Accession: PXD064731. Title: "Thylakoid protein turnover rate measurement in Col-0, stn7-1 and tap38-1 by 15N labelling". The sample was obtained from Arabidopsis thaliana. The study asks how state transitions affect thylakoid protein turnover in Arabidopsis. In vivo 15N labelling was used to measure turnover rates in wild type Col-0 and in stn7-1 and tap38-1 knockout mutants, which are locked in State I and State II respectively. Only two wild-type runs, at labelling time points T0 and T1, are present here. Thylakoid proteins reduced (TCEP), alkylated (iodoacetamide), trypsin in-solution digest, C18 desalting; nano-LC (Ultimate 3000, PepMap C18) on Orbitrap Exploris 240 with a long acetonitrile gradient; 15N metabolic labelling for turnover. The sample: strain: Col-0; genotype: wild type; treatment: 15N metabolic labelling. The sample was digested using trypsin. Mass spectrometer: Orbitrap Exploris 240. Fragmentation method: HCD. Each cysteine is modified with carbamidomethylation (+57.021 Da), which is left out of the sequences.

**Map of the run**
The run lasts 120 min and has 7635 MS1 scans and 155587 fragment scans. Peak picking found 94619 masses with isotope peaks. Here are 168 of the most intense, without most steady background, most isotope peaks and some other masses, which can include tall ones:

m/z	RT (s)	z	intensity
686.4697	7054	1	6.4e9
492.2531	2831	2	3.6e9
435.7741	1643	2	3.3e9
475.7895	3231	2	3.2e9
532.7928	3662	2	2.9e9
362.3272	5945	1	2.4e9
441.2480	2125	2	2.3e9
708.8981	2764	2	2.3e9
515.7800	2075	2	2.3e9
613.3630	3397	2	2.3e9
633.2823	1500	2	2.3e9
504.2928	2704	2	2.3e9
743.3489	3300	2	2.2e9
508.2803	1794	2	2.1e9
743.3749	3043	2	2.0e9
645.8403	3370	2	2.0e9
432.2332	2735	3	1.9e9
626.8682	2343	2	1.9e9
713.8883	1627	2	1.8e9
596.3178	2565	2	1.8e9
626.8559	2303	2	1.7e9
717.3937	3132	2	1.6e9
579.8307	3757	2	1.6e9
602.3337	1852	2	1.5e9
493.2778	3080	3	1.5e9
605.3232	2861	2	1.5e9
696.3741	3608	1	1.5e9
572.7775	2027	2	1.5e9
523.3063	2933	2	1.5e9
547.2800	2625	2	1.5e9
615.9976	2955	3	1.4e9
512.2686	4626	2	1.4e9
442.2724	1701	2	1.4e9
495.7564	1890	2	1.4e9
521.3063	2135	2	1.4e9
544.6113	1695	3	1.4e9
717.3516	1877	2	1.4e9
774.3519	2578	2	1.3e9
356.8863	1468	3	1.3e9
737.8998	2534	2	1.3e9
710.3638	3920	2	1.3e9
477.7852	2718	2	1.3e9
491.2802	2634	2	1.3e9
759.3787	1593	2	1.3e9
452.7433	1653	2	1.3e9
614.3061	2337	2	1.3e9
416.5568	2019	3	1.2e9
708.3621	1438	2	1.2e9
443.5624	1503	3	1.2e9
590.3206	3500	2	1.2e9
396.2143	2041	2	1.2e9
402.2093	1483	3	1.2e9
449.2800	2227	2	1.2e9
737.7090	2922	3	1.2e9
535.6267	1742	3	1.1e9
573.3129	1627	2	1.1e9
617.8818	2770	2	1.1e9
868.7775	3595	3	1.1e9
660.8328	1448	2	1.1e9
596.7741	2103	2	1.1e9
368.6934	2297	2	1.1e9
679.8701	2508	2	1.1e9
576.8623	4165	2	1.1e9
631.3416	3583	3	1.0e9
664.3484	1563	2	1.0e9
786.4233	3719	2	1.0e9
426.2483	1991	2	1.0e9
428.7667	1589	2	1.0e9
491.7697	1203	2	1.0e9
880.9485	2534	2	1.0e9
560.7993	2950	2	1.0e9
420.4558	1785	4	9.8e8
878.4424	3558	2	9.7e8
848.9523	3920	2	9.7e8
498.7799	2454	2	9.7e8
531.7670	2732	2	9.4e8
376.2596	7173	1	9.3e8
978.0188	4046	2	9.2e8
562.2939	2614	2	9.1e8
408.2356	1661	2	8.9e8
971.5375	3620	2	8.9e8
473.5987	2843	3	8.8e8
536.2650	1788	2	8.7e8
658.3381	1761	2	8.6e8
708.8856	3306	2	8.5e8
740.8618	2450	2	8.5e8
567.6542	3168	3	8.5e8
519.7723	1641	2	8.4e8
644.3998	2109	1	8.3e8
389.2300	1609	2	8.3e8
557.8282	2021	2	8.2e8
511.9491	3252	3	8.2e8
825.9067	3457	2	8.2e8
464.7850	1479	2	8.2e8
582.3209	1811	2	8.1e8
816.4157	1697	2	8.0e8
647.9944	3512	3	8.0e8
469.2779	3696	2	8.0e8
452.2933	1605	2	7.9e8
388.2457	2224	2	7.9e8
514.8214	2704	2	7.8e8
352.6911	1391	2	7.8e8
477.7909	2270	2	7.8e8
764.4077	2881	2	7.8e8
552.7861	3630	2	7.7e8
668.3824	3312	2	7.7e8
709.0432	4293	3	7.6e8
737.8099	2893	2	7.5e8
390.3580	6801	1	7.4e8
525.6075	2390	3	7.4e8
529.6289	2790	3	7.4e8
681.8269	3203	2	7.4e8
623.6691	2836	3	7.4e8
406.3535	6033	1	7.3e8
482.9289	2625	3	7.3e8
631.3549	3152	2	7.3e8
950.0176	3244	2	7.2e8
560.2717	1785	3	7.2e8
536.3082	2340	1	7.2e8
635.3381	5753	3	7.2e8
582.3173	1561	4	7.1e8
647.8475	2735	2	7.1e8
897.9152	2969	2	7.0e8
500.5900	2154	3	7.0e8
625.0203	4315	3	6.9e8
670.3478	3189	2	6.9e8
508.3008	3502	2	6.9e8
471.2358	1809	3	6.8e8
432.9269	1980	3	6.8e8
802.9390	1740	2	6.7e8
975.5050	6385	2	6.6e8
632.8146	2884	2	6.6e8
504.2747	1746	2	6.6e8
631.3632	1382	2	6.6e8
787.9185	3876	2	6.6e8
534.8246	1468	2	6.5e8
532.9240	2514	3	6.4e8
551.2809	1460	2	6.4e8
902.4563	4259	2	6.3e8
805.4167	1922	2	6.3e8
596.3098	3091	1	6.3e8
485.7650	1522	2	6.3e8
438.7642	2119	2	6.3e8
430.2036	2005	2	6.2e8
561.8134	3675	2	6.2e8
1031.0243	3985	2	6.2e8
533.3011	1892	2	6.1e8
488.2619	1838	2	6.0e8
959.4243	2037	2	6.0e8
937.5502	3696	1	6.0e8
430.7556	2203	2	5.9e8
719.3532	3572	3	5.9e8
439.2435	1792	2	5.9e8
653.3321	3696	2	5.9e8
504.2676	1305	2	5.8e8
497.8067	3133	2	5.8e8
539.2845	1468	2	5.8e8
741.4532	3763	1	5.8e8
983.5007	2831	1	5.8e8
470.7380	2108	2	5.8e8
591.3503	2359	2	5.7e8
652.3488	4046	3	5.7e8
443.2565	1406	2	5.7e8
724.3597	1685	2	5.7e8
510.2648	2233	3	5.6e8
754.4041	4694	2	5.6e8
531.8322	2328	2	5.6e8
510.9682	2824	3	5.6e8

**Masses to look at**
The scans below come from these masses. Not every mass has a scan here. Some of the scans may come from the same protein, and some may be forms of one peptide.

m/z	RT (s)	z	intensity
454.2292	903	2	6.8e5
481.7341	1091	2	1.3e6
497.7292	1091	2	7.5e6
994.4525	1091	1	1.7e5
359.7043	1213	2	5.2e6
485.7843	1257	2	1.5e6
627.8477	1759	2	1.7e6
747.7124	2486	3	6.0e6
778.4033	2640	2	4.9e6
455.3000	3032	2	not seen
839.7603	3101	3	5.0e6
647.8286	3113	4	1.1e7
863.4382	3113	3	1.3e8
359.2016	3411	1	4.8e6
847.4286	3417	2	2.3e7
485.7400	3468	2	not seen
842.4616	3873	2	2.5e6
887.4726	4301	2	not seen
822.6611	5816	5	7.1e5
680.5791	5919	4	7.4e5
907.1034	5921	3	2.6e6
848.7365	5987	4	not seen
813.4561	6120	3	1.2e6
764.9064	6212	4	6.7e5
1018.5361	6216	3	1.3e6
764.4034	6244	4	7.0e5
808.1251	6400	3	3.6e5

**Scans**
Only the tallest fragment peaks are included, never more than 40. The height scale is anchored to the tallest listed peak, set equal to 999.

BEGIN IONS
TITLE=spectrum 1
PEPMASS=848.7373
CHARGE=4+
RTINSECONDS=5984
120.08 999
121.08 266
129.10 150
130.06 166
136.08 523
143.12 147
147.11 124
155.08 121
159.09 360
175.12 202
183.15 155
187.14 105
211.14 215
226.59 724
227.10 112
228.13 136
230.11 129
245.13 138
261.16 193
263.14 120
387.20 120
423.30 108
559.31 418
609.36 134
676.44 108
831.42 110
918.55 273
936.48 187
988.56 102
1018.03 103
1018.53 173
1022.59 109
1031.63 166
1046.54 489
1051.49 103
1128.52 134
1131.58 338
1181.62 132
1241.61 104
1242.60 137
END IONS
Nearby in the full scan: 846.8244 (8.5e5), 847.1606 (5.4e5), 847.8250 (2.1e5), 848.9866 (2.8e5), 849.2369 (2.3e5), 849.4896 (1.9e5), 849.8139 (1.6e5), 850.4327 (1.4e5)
ID: LPLVPGVLELVGIGYTGWFTYKNLVFKPDR
Certainty: fairly confident
From: Protein CURVATURE THYLAKOID 1B, chloroplastic (CURT1B, Q8LCA1)
Fragment ions: 175.12 [y1 +R], 387.20 [y3 +PD], 988.56 [y8], 936.48 [y15^2], 1018.03 [y16^2 +Y], 1046.54 [y17^2 +G], 1131.58 [y19^2 +GI], 211.14 [b2 +LP], 423.30 [b4 +LV], 676.44 [b7 +PGV], 918.55 [b9 +LE], 1031.63 [b10 +L], 183.15 [a2], 155.08 [internal-PG], 228.13 [internal-NL], 609.36 [internal-PGVLEL], 120.08 [imm F], 136.08 [imm Y], 159.09 [imm W], 1018.53 [y16^2 13C]

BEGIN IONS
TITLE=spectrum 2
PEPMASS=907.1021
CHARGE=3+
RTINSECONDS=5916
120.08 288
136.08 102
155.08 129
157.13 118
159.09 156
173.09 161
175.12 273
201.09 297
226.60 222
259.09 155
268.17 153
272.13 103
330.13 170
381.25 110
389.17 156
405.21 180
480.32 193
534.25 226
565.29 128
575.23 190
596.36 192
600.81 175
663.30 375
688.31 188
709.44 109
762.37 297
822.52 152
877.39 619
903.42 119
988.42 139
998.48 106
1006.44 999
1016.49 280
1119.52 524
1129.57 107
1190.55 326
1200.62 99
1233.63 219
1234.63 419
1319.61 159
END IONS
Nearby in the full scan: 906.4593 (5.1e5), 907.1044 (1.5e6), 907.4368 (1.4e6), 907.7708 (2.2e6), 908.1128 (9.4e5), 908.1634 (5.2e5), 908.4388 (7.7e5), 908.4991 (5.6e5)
ID: ATDTGEIGSALLAAEEAIEDVEETER
Certainty: confident
From: Probable plastid-lipid-associated protein 2, chloroplastic (PAP2, O49629)
Fragment ions: 175.12 [y1 +R], 405.21 [y3 +TE], 534.25 [y4 +E], 663.30 [y5 +E], 762.37 [y6 +V], 877.39 [y7 +D], 1006.44 [y8 +E], 1119.52 [y9 +I], 1190.55 [y10 +A], 1319.61 [y11 +E], 173.09 [b2 +AT], 389.17 [b4 +DT], 575.23 [b6 +GE], 688.31 [b7 +I], 903.42 [b10 +GSA], 1016.49 [b11 +L], 1129.57 [b12 +L], 1200.62 [b13 +A], 988.42 [y8-H2O], 155.08 [b2-H2O], 998.48 [b11-H2O], 201.09 [internal-AE], 259.09 [internal-EE], 272.13 [internal-AAE], 330.13 [internal-AEE]

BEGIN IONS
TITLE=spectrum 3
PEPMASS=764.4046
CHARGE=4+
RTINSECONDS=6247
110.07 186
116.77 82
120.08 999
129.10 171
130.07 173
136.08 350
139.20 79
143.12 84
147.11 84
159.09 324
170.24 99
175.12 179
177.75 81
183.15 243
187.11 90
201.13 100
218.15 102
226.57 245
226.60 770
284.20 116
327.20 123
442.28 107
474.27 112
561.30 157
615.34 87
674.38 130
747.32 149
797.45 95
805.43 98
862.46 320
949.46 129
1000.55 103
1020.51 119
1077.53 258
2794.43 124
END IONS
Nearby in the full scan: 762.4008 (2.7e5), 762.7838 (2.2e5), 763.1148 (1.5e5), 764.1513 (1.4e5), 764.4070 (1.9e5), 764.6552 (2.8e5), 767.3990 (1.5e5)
ID: VDDKYAIGSLAFAGVVALWGSAGMISAIDR selected as M+1
Certainty: fairly confident
From: Protein CURVATURE THYLAKOID 1B, chloroplastic (CURT1B, Q8LCA1)
Fragment ions: 175.12 [y1 +R], 474.27 [y4 +AID], 561.30 [y5 +S], 674.38 [y6 +I], 805.43 [y7 +M], 862.46 [y8 +G], 1020.51 [y10 +SA], 1077.53 [y11 +G], 949.46 [b9], 187.11 [a2], 201.13 [internal-SL], 284.20 [internal-VAL], 327.20 [internal-AGVV], 120.08 [imm F], 136.08 [imm Y], 159.09 [imm W]

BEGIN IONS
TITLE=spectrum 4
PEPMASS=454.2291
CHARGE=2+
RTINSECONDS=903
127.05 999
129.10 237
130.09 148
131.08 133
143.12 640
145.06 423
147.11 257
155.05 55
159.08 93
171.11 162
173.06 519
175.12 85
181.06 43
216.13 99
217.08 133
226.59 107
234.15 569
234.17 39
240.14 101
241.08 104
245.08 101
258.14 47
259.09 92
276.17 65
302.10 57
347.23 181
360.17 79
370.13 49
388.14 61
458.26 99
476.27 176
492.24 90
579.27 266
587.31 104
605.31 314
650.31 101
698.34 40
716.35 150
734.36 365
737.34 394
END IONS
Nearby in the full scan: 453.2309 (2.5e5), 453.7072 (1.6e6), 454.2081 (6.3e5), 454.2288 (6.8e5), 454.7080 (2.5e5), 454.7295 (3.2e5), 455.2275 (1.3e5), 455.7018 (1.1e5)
ID: GLSASSETR
Certainty: confident
From: Probable plastid-lipid-associated protein 2, chloroplastic (PAP2, O49629)
Fragment ions: 175.12 [y1 +R], 276.17 [y2 +T], 492.24 [y4 +SE], 579.27 [y5 +S], 650.31 [y6 +A], 737.34 [y7 +S], 171.11 [b2 +GL], 258.14 [b3 +S], 360.17 [y7-H2O^2], 240.14 [b3-H2O], 143.12 [a2]
Probably mixed in: GDEEELSK/2 at m/z 453.70, with 147.11 [y1], 173.06 [b2], 234.15 [y2], 302.10 [b3], 347.23 [y3], 476.27 [y4], 605.31 [y5], 734.36 [y6]

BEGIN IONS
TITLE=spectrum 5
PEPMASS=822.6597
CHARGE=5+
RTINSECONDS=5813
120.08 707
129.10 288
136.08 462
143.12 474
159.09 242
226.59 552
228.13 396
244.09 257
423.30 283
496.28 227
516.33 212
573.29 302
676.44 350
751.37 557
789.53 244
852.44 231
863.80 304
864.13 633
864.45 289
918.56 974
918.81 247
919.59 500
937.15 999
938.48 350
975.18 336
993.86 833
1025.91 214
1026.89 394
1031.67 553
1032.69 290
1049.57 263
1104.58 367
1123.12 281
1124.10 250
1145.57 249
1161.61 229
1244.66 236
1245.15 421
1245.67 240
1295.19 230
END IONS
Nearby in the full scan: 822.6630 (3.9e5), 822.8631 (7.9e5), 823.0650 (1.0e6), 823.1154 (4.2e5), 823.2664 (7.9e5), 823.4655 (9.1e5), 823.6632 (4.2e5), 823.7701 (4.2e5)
ID: LPLVPGVLELVGIGYTGWFTYKNLVFKPDREALFEK
Certainty: fairly confident
From: Protein CURVATURE THYLAKOID 1B, chloroplastic (CURT1B, Q8LCA1)
Fragment ions: 1104.58 [y9], 1049.57 [y17^2], 1123.12 [y18^2 +F], 1244.66 [y20^2 +GW], 1295.19 [y21^2 +T], 863.80 [y21^3], 937.15 [y23^3 +GY], 993.86 [y25^3 +GI], 1026.89 [y26^3 +V], 423.30 [b4], 676.44 [b7 +PGV], 789.53 [b8 +L], 129.10 [y1-H2O], 228.13 [internal-NL], 496.28 [internal-PGVLE], 120.08 [imm F], 136.08 [imm Y], 159.09 [imm W], 864.13 [y21^3 13C], 1245.15 [y20^2 13C]

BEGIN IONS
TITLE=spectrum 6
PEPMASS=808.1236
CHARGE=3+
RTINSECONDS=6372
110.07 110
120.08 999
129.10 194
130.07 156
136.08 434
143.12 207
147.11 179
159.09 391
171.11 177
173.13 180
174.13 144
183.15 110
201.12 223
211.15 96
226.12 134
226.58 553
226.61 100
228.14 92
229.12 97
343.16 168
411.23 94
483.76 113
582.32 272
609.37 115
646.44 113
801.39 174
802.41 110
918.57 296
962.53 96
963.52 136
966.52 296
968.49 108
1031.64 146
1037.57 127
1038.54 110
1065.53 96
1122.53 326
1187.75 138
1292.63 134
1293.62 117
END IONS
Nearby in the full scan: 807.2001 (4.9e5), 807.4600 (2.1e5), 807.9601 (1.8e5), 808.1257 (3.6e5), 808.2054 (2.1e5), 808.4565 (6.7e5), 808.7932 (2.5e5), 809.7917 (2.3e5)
Compared with scan 1, this peptide measures about 969.57 Da lighter. Recurring here: scan 1's b2, b9 and b10.
ID: LPLVPGVLELVGIGYTGWFTYK
Certainty: fairly confident
From: Protein CURVATURE THYLAKOID 1B, chloroplastic (CURT1B, Q8LCA1)
Fragment ions: 147.11 [y1 +K], 411.23 [y3 +TY], 801.39 [y6 +GWF], 1065.53 [y8 +YT], 1122.53 [y9 +G], 1292.63 [y11 +GI], 211.15 [b2 +LP], 918.57 [b9], 1031.64 [b10 +L], 1187.75 [b12 +VG], 129.10 [y1-H2O], 183.15 [a2], 143.12 [internal-GI-CO], 171.11 [internal-GI], 228.14 [internal-GIG], 609.37 [internal-PGVLEL], 120.08 [imm F], 136.08 [imm Y], 159.09 [imm W]

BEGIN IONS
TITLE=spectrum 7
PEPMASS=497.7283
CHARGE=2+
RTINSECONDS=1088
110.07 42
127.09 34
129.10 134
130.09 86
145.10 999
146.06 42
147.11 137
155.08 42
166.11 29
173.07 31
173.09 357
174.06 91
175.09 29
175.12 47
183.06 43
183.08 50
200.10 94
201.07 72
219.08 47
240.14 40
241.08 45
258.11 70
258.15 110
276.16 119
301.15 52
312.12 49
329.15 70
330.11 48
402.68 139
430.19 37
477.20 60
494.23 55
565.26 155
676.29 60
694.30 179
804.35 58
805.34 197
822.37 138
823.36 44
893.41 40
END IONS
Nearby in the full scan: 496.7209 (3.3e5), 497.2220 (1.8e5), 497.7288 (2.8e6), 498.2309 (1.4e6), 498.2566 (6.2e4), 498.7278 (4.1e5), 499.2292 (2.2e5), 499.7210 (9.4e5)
ID: TAQEAW(+31.99)EK
Certainty: fairly confident
From: Protein CURVATURE THYLAKOID 1B, chloroplastic (CURT1B, Q8LCA1)
Fragment ions: 147.11 [y1 +K], 276.16 [y2 +E], 494.23 [y3 +W(+31.99)], 565.26 [y4 +A], 694.30 [y5 +E], 822.37 [y6 +Q], 893.41 [y7 +A], 173.09 [b2 +TA], 301.15 [b3 +Q], 430.19 [b4 +E], 129.10 [y1-H2O], 130.09 [y1-NH3], 258.15 [y2-H2O], 477.20 [y3-NH3], 676.29 [y5-H2O], 804.35 [y6-H2O], 805.34 [y6-NH3], 402.68 [y6-H2O^2], 155.08 [b2-H2O], 145.10 [a2], 200.10 [internal-AQ], 258.11 [internal-QE], 329.15 [internal-AQE]

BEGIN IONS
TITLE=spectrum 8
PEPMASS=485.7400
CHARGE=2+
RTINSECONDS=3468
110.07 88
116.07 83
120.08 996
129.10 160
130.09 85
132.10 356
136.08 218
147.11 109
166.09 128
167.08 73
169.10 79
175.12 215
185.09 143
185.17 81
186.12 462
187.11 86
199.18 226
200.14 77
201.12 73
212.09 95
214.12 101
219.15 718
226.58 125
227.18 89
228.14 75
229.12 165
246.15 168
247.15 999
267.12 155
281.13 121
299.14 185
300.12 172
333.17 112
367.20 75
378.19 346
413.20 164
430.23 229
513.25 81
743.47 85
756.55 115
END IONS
ID: VFMYPSNI
Certainty: confident
From: Large ribosomal subunit protein eL33w (RPL35AA, Q9LMK0) (or a close relative)
Fragment ions: 132.10 [y1 +I], 246.15 [y2 +N], 430.23 [y4 +PS], 247.15 [b2 +VF], 378.19 [b3 +M], 228.14 [y2-H2O], 229.12 [y2-NH3], 413.20 [y4-NH3], 219.15 [a2], 167.08 [internal-PS-H2O], 185.09 [internal-PS], 281.13 [internal-PSN-H2O], 299.14 [internal-PSN], 120.08 [imm F], 136.08 [imm Y]

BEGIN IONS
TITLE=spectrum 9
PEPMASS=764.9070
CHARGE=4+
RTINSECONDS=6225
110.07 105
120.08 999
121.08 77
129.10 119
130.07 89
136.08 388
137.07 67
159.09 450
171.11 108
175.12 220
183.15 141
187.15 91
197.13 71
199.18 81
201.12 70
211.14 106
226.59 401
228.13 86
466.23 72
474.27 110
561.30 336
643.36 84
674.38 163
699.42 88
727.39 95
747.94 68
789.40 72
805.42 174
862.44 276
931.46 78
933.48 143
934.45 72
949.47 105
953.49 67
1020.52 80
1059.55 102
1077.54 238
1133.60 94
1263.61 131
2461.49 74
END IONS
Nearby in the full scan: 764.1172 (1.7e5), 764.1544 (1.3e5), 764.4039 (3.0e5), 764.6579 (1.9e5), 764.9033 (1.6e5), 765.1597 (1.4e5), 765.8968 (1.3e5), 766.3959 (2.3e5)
ID: VDDKYAIGSLAFAGVVALWGSAGMISAIDR selected as M+3
Certainty: fairly confident
From: Protein CURVATURE THYLAKOID 1B, chloroplastic (CURT1B, Q8LCA1)
Fragment ions: 175.12 [y1 +R], 474.27 [y4 +AID], 561.30 [y5 +S], 674.38 [y6 +I], 933.48 [y9 +AGM], 1020.52 [y10 +S], 1077.54 [y11 +G], 1263.61 [y12 +W], 805.42 [b7], 862.44 [b8 +G], 949.47 [b9 +S], 1133.60 [b11 +LA], 1059.55 [y11-H2O], 931.46 [b9-H2O], 466.23 [b9-H2O^2], 171.11 [internal-IG], 201.12 [internal-SL], 228.13 [internal-AGV], 120.08 [imm F], 136.08 [imm Y], 159.09 [imm W]

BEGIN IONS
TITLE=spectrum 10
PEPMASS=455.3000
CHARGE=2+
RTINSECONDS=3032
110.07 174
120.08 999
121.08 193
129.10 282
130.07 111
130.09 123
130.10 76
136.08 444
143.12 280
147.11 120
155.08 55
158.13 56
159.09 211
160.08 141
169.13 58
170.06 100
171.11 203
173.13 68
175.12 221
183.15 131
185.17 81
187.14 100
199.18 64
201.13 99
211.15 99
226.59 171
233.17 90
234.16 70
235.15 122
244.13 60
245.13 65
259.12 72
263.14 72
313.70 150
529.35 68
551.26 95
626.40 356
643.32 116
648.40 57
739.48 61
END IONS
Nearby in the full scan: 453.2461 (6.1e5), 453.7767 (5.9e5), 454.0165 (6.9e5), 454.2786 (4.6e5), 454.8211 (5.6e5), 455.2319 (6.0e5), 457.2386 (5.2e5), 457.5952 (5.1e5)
ID: GILPLLQR
Certainty: fairly confident
From: Probable beta-1,4-xylosyltransferase IRX10 (IRX10, Q9FZJ1) (or a close relative)
Fragment ions: 175.12 [y1 +R], 529.35 [y4 +LLQ], 626.40 [y5 +P], 313.70 [y5^2], 171.11 [b2 +GI], 143.12 [a2]

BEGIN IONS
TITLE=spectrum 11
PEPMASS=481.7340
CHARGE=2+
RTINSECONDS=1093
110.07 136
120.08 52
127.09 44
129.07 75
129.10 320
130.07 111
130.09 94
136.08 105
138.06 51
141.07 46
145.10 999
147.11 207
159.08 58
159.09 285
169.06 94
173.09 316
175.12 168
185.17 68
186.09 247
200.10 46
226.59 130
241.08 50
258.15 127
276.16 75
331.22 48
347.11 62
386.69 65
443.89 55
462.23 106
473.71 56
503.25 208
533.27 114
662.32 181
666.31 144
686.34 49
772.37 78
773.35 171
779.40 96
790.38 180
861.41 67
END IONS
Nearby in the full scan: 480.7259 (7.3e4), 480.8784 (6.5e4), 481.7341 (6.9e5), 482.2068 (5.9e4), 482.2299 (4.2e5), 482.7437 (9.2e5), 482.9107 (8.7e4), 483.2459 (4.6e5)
Relative to scan 7, the neutral mass is about 31.99 Da lighter. The peaks in common include that scan's b2, y1 and y2. Shifted by that mass: scan 7's y3 to 462.23, y4 to 533.27, y5 to 662.32, y6 to 790.38, y7 to 861.41.
ID: TAQEAWEK
Certainty: confident
From: Protein CURVATURE THYLAKOID 1B, chloroplastic (CURT1B, Q8LCA1)
Fragment ions: 147.11 [y1 +K], 276.16 [y2 +E], 462.23 [y3 +W], 533.27 [y4 +A], 662.32 [y5 +E], 790.38 [y6 +Q], 861.41 [y7 +A], 173.09 [b2 +TA], 129.10 [y1-H2O], 130.09 [y1-NH3], 258.15 [y2-H2O], 772.37 [y6-H2O], 773.35 [y6-NH3], 386.69 [y6-H2O^2], 145.10 [a2], 200.10 [internal-AQ], 159.09 [imm W]

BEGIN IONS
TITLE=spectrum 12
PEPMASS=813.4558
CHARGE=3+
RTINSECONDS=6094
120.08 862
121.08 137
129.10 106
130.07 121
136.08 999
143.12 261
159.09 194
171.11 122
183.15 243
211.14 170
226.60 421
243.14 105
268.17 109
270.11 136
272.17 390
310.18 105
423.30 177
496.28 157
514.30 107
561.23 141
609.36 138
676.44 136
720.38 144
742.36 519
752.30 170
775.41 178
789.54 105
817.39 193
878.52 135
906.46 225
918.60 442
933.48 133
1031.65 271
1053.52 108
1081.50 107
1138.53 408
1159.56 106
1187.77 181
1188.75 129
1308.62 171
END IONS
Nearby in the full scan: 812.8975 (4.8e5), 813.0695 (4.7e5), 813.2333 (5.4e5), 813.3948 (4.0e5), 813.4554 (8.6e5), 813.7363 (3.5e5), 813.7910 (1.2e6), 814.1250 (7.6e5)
ID: LPLVPGVLELVGIGYTGW(+15.99)FTYK
Certainty: doubtful
From: Protein CURVATURE THYLAKOID 1B, chloroplastic (CURT1B, Q8LCA1), if the peptide is right
Fragment ions: 310.18 [y2 +YK], 817.39 [y6], 1081.50 [y8 +YT], 1138.53 [y9 +G], 1308.62 [y11 +GI], 211.14 [b2 +LP], 423.30 [b4 +LV], 676.44 [b7 +PGV], 1031.65 [b10 +LEL], 129.10 [y1-H2O], 742.36 [y5-H2O], 183.15 [a2], 143.12 [internal-GI-CO], 171.11 [internal-GI], 243.14 [internal-LE], 496.28 [internal-PGVLE], 609.36 [internal-PGVLEL], 120.08 [imm F], 136.08 [imm Y], 159.09 [imm W]

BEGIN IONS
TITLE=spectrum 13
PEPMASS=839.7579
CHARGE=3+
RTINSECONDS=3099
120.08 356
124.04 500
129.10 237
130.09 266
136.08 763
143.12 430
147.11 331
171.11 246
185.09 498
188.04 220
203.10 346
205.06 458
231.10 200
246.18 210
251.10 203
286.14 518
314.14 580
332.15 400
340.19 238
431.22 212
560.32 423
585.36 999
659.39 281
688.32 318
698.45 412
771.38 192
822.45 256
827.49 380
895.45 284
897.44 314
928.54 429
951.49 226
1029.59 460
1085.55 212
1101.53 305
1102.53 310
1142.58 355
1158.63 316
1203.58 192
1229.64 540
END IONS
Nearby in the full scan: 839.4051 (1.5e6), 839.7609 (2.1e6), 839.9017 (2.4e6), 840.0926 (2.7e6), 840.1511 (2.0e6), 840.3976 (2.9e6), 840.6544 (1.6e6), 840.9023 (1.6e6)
ID: TTEVGEAPATTTEAETTELPEIVK
Certainty: confident
From: Protein CURVATURE THYLAKOID 1B, chloroplastic (CURT1B, Q8LCA1)
Fragment ions: 147.11 [y1 +K], 246.18 [y2 +V], 585.36 [y5 +PEI], 698.45 [y6 +L], 827.49 [y7 +E], 928.54 [y8 +T], 1029.59 [y9 +T], 1158.63 [y10 +E], 203.10 [b2 +TT], 332.15 [b3 +E], 431.22 [b4 +V], 688.32 [b7 +GEA], 129.10 [y1-H2O], 130.09 [y1-NH3], 185.09 [b2-H2O], 314.14 [b3-H2O], 231.10 [internal-TE], 286.14 [internal-EVG], 340.19 [internal-ELP]

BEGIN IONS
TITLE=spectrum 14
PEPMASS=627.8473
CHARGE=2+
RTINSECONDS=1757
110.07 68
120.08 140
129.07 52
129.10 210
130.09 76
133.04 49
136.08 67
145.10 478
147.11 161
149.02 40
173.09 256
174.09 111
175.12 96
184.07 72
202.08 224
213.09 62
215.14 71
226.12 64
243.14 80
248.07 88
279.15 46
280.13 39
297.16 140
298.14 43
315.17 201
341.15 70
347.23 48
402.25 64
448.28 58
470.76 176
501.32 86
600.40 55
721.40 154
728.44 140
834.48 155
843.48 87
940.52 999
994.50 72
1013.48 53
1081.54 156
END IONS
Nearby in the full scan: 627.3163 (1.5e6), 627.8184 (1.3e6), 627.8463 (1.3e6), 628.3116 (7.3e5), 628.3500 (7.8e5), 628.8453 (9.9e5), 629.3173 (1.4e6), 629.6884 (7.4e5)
ID: NSLPDQVVVQR
Certainty: confident
From: Eukaryotic translation initiation factor 6-2 (EIF6-2, Q9M060)
Fragment ions: 175.12 [y1 +R], 402.25 [y3 +VQ], 501.32 [y4 +V], 728.44 [y6 +QV], 843.48 [y7 +D], 940.52 [y8 +P], 470.76 [y8^2], 202.08 [b2 +NS], 315.17 [b3 +L], 184.07 [b2-H2O], 297.16 [b3-H2O], 298.14 [b3-NH3], 174.09 [a2], 213.09 [internal-PD], 341.15 [internal-PDQ]
Probably mixed in: TASCLCLTTVK/2 at m/z 627.32, with 147.11 [y1], 173.09 [b2], 347.23 [y3], 448.28 [y4], 721.40 [y6], 834.48 [y7], 994.50 [y8], 1081.54 [y9]

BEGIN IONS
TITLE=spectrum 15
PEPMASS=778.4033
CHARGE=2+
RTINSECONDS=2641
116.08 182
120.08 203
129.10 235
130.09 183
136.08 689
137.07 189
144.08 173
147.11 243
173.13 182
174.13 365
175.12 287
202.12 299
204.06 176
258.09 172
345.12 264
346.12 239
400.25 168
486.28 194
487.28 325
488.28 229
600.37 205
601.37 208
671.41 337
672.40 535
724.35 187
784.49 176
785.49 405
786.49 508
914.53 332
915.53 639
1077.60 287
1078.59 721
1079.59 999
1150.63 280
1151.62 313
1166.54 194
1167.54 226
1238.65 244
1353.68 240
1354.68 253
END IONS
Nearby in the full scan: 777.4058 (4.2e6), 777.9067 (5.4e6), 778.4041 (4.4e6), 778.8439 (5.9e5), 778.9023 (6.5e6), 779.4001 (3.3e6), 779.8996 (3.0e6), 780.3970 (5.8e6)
ID: YVGQTAIVPMTYGR
Certainty: tentative
Other possibilities: KRVSSLAGGM(+15.99)FEEK selected as M+1 (doubtful)
The fragments do not clearly separate these candidates.
From: Valine--tRNA ligase, chloroplastic/mitochondrial 2 (EMB2247, F4KE63), if the peptide is right
Fragment ions for the leading candidate: 175.12 [y1 +R], 724.35 [y6], 136.08 [imm Y]

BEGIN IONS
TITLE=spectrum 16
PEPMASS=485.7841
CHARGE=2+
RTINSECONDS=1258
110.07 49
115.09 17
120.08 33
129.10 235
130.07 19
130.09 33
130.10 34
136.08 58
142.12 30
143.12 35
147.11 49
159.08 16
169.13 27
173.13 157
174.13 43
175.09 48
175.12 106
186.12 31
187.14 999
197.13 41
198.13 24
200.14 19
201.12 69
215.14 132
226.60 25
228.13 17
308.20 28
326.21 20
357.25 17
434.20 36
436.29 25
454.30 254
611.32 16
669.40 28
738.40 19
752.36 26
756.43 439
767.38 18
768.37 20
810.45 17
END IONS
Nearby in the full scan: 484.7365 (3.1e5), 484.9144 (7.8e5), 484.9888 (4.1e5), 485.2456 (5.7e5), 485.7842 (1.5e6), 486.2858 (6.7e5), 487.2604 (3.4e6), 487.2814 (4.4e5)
ID: TISSQPPLK
Certainty: confident
From: Probable plastid-lipid-associated protein 2, chloroplastic (PAP2, O49629)
Fragment ions: 147.11 [y1 +K], 357.25 [y3 +PL], 454.30 [y4 +P], 669.40 [y6 +SQ], 756.43 [y7 +S], 215.14 [b2 +TI], 129.10 [y1-H2O], 130.09 [y1-NH3], 436.29 [y4-H2O], 197.13 [b2-H2O], 187.14 [a2], 173.13 [internal-IS-CO], 201.12 [internal-IS], 308.20 [internal-PPL]

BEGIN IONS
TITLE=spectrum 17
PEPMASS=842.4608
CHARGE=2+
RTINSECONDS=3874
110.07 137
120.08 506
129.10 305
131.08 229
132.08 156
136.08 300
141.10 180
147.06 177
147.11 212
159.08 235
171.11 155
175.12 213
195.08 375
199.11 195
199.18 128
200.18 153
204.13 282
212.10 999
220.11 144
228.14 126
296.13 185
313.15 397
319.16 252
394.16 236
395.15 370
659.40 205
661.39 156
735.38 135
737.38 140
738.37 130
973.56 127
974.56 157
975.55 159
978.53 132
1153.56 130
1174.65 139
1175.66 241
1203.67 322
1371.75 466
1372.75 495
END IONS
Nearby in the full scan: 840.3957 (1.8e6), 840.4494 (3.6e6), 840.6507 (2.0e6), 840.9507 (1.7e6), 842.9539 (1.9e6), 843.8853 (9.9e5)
ID: NPTPAPTEALFLLN(+0.98)GK
Certainty: leaning
From: Probable plastid-lipid-associated protein 2, chloroplastic (PAP2, O49629), if the peptide is right
Fragment ions: 147.11 [y1 +K], 204.13 [y2 +G], 319.16 [y3 +N(+0.98)], 1203.67 [y11], 1371.75 [y13 +PA], 212.10 [b2 +NP], 313.15 [b3 +T], 129.10 [y1-H2O], 195.08 [b2-NH3], 296.13 [b3-NH3], 171.11 [internal-PT-CO], 199.11 [internal-PT], 120.08 [imm F], 1372.75 [y13 13C]

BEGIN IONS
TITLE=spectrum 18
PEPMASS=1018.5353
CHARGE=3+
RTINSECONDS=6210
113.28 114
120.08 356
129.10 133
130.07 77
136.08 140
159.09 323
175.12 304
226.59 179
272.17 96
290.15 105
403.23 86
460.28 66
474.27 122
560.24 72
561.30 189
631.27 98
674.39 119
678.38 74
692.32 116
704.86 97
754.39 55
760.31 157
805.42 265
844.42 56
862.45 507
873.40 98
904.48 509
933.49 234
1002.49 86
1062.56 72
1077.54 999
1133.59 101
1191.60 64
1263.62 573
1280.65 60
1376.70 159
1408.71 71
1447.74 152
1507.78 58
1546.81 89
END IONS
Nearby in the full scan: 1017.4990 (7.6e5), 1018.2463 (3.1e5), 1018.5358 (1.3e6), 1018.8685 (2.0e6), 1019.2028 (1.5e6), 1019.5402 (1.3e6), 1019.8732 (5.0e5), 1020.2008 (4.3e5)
ID: VDDKYAIGSLAFAGVVALWGSAGMISAIDR
Certainty: confident
From: Protein CURVATURE THYLAKOID 1B, chloroplastic (CURT1B, Q8LCA1)
Fragment ions: 175.12 [y1 +R], 290.15 [y2 +D], 403.23 [y3 +I], 474.27 [y4 +A], 561.30 [y5 +S], 674.39 [y6 +I], 862.45 [y8 +GM], 933.49 [y9 +A], 1077.54 [y11 +GS], 1263.62 [y12 +W], 1376.70 [y13 +L], 1447.74 [y14 +A], 1546.81 [y15 +V], 692.32 [b6], 805.42 [b7 +I], 1062.56 [b10 +GSL], 1133.59 [b11 +A], 1280.65 [b12 +F], 1408.71 [b14 +AG], 704.86 [b14^2], 1507.78 [b15 +V], 754.39 [b15^2], 844.42 [b8-H2O], 120.08 [imm F], 136.08 [imm Y], 159.09 [imm W]

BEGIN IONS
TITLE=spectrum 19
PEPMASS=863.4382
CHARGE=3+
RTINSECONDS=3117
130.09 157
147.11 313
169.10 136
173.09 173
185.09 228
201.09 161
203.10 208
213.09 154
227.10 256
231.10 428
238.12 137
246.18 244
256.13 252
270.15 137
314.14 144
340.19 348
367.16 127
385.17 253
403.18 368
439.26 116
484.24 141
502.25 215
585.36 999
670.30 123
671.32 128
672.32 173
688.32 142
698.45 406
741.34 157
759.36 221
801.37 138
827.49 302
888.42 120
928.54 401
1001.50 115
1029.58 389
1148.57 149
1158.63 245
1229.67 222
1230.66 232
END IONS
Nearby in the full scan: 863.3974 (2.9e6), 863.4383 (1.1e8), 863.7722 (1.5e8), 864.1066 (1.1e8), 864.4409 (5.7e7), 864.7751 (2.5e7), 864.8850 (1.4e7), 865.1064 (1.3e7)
Relative to scan 13, the neutral mass is about 71.04 Da heavier. The peaks in common include that scan's y1, y2, y5, y6, y7, y8, y9 and y10. Shifted by that mass: scan 13's b3 to 403.18 (b4 here), b4 to 502.25 (b5 here), b7 to 759.36 (b8 here).
ID: ATTEVGEAPATTTEAETTELPEIVK
Certainty: confident
From: Protein CURVATURE THYLAKOID 1B, chloroplastic (CURT1B, Q8LCA1)
Fragment ions: 147.11 [y1 +K], 246.18 [y2 +V], 585.36 [y5 +PEI], 698.45 [y6 +L], 827.49 [y7 +E], 928.54 [y8 +T], 1029.58 [y9 +T], 1158.63 [y10 +E], 1229.67 [y11 +A], 173.09 [b2 +AT], 403.18 [b4 +TE], 502.25 [b5 +V], 688.32 [b7 +GE], 759.36 [b8 +A], 130.09 [y1-NH3], 256.13 [b3-H2O], 385.17 [b4-H2O], 484.24 [b5-H2O], 670.30 [b7-H2O], 741.34 [b8-H2O], 169.10 [internal-AP], 185.09 [internal-TT-H2O], 201.09 [internal-EA], 203.10 [internal-TT], 213.09 [internal-TE-H2O], 227.10 [internal-PE], 231.10 [internal-TE], 270.15 [internal-PAT], 340.19 [internal-ELP], 439.26 [internal-PEIV]

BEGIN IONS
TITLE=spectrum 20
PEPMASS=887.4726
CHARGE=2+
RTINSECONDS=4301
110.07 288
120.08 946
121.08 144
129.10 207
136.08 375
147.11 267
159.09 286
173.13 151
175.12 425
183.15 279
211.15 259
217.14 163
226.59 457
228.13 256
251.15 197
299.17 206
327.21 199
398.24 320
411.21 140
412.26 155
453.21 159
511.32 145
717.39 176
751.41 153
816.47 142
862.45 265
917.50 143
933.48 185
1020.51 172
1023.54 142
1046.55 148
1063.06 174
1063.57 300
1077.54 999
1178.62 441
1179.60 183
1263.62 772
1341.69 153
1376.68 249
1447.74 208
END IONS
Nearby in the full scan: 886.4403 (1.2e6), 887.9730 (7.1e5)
Against scan 18, this peptide measures about 1279.65 Da lighter. The peaks in common include that scan's y1, y8, y9, y11, y12, y13 and y14.
ID: AGVVALWGSAGMISAIDR
Certainty: confident
From: Protein CURVATURE THYLAKOID 1B, chloroplastic (CURT1B, Q8LCA1)
Fragment ions: 175.12 [y1 +R], 862.45 [y8], 933.48 [y9 +A], 1020.51 [y10 +S], 1077.54 [y11 +G], 1263.62 [y12 +W], 1376.68 [y13 +L], 1447.74 [y14 +A], 228.13 [b3 +AGV], 327.21 [b4 +V], 398.24 [b5 +A], 511.32 [b6 +L], 159.09 [imm W]

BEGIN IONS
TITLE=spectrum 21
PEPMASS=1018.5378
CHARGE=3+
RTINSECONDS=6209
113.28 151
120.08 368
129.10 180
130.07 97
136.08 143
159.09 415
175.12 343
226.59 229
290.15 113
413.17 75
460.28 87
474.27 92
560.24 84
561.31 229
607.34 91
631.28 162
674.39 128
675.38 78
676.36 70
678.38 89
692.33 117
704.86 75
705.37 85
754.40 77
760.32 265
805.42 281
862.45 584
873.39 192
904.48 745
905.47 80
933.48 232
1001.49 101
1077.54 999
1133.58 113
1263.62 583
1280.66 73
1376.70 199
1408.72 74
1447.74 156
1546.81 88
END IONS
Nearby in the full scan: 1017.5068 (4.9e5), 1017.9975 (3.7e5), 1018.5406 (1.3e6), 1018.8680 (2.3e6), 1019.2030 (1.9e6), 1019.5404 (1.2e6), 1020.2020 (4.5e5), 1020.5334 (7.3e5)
The same precursor as scan 18 and at about the same time. Recurring here: that scan's y6, y8, y9, y11, y12, y13, y14 and y15.
ID: VDDKYAIGSLAFAGVVALWGSAGMISAIDR
Certainty: confident
From: Protein CURVATURE THYLAKOID 1B, chloroplastic (CURT1B, Q8LCA1)
Fragment ions: 175.12 [y1 +R], 290.15 [y2 +D], 474.27 [y4 +AI], 561.31 [y5 +S], 674.39 [y6 +I], 862.45 [y8 +GM], 933.48 [y9 +A], 1077.54 [y11 +GS], 1263.62 [y12 +W], 1376.70 [y13 +L], 1447.74 [y14 +A], 1546.81 [y15 +V], 692.33 [b6], 805.42 [b7 +I], 1133.58 [b11], 1280.66 [b12 +F], 676.36 [b13^2 +A], 1408.72 [b14 +G], 704.86 [b14^2], 754.40 [b15^2 +V], 120.08 [imm F], 136.08 [imm Y], 159.09 [imm W], 705.37 [b14^2 13C]

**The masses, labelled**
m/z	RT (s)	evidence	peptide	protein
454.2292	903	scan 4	GLSASSETR	PAP2
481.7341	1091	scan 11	TAQEAWEK	CURT1B
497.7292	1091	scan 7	TAQEAW(+31.99)EK	CURT1B
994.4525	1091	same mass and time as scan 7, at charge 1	TAQEAW(+31.99)EK	CURT1B
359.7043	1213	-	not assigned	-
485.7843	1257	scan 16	TISSQPPLK	PAP2
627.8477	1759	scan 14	NSLPDQVVVQR	EIF6-2
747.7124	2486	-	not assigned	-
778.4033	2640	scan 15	YVGQTAIVPMTYGR (uncertain)	EMB2247, if the peptide is right
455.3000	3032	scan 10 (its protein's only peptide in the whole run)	GILPLLQR	IRX10 (or a close relative) (rests on one peptide)
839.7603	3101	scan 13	TTEVGEAPATTTEAETTELPEIVK	CURT1B
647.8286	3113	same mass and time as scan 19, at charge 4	ATTEVGEAPATTTEAETTELPEIVK	CURT1B
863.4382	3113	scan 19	ATTEVGEAPATTTEAETTELPEIVK	CURT1B
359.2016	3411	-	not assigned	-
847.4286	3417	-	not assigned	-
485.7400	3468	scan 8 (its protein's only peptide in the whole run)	VFMYPSNI	RPL35AA (or a close relative) (rests on one peptide)
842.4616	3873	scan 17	NPTPAPTEALFLLN(+0.98)GK (uncertain)	PAP2, if the peptide is right
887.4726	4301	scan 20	AGVVALWGSAGMISAIDR	CURT1B
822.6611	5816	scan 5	LPLVPGVLELVGIGYTGWFTYKNLVFKPDREALFEK	CURT1B
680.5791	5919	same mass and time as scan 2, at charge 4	ATDTGEIGSALLAAEEAIEDVEETER	PAP2
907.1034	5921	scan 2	ATDTGEIGSALLAAEEAIEDVEETER	PAP2
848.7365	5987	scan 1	LPLVPGVLELVGIGYTGWFTYKNLVFKPDR	CURT1B
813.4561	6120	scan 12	LPLVPGVLELVGIGYTGW(+15.99)FTYK (only a guess)	CURT1B, if the peptide is right
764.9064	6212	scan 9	VDDKYAIGSLAFAGVVALWGSAGMISAIDR selected as M+3	CURT1B
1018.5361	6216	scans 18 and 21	VDDKYAIGSLAFAGVVALWGSAGMISAIDR	CURT1B
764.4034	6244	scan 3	VDDKYAIGSLAFAGVVALWGSAGMISAIDR selected as M+1	CURT1B
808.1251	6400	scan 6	LPLVPGVLELVGIGYTGWFTYK	CURT1B

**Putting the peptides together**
- Scans 1, 3, 5, 6, 7, 9, 11, 13, 18, 19, 20 and 21: 8 peptides of Protein CURVATURE THYLAKOID 1B, chloroplastic (CURT1B, Q8LCA1). These scans cover residues 64-162 of its 174 residues. Scan 12 may belong here too.
- Scans 2, 4 and 16: 3 peptides of Probable plastid-lipid-associated protein 2, chloroplastic (PAP2, O49629). These scans cover residues 60-85, 100-108 and 258-266 of its 310 residues. Scan 17 may belong here too.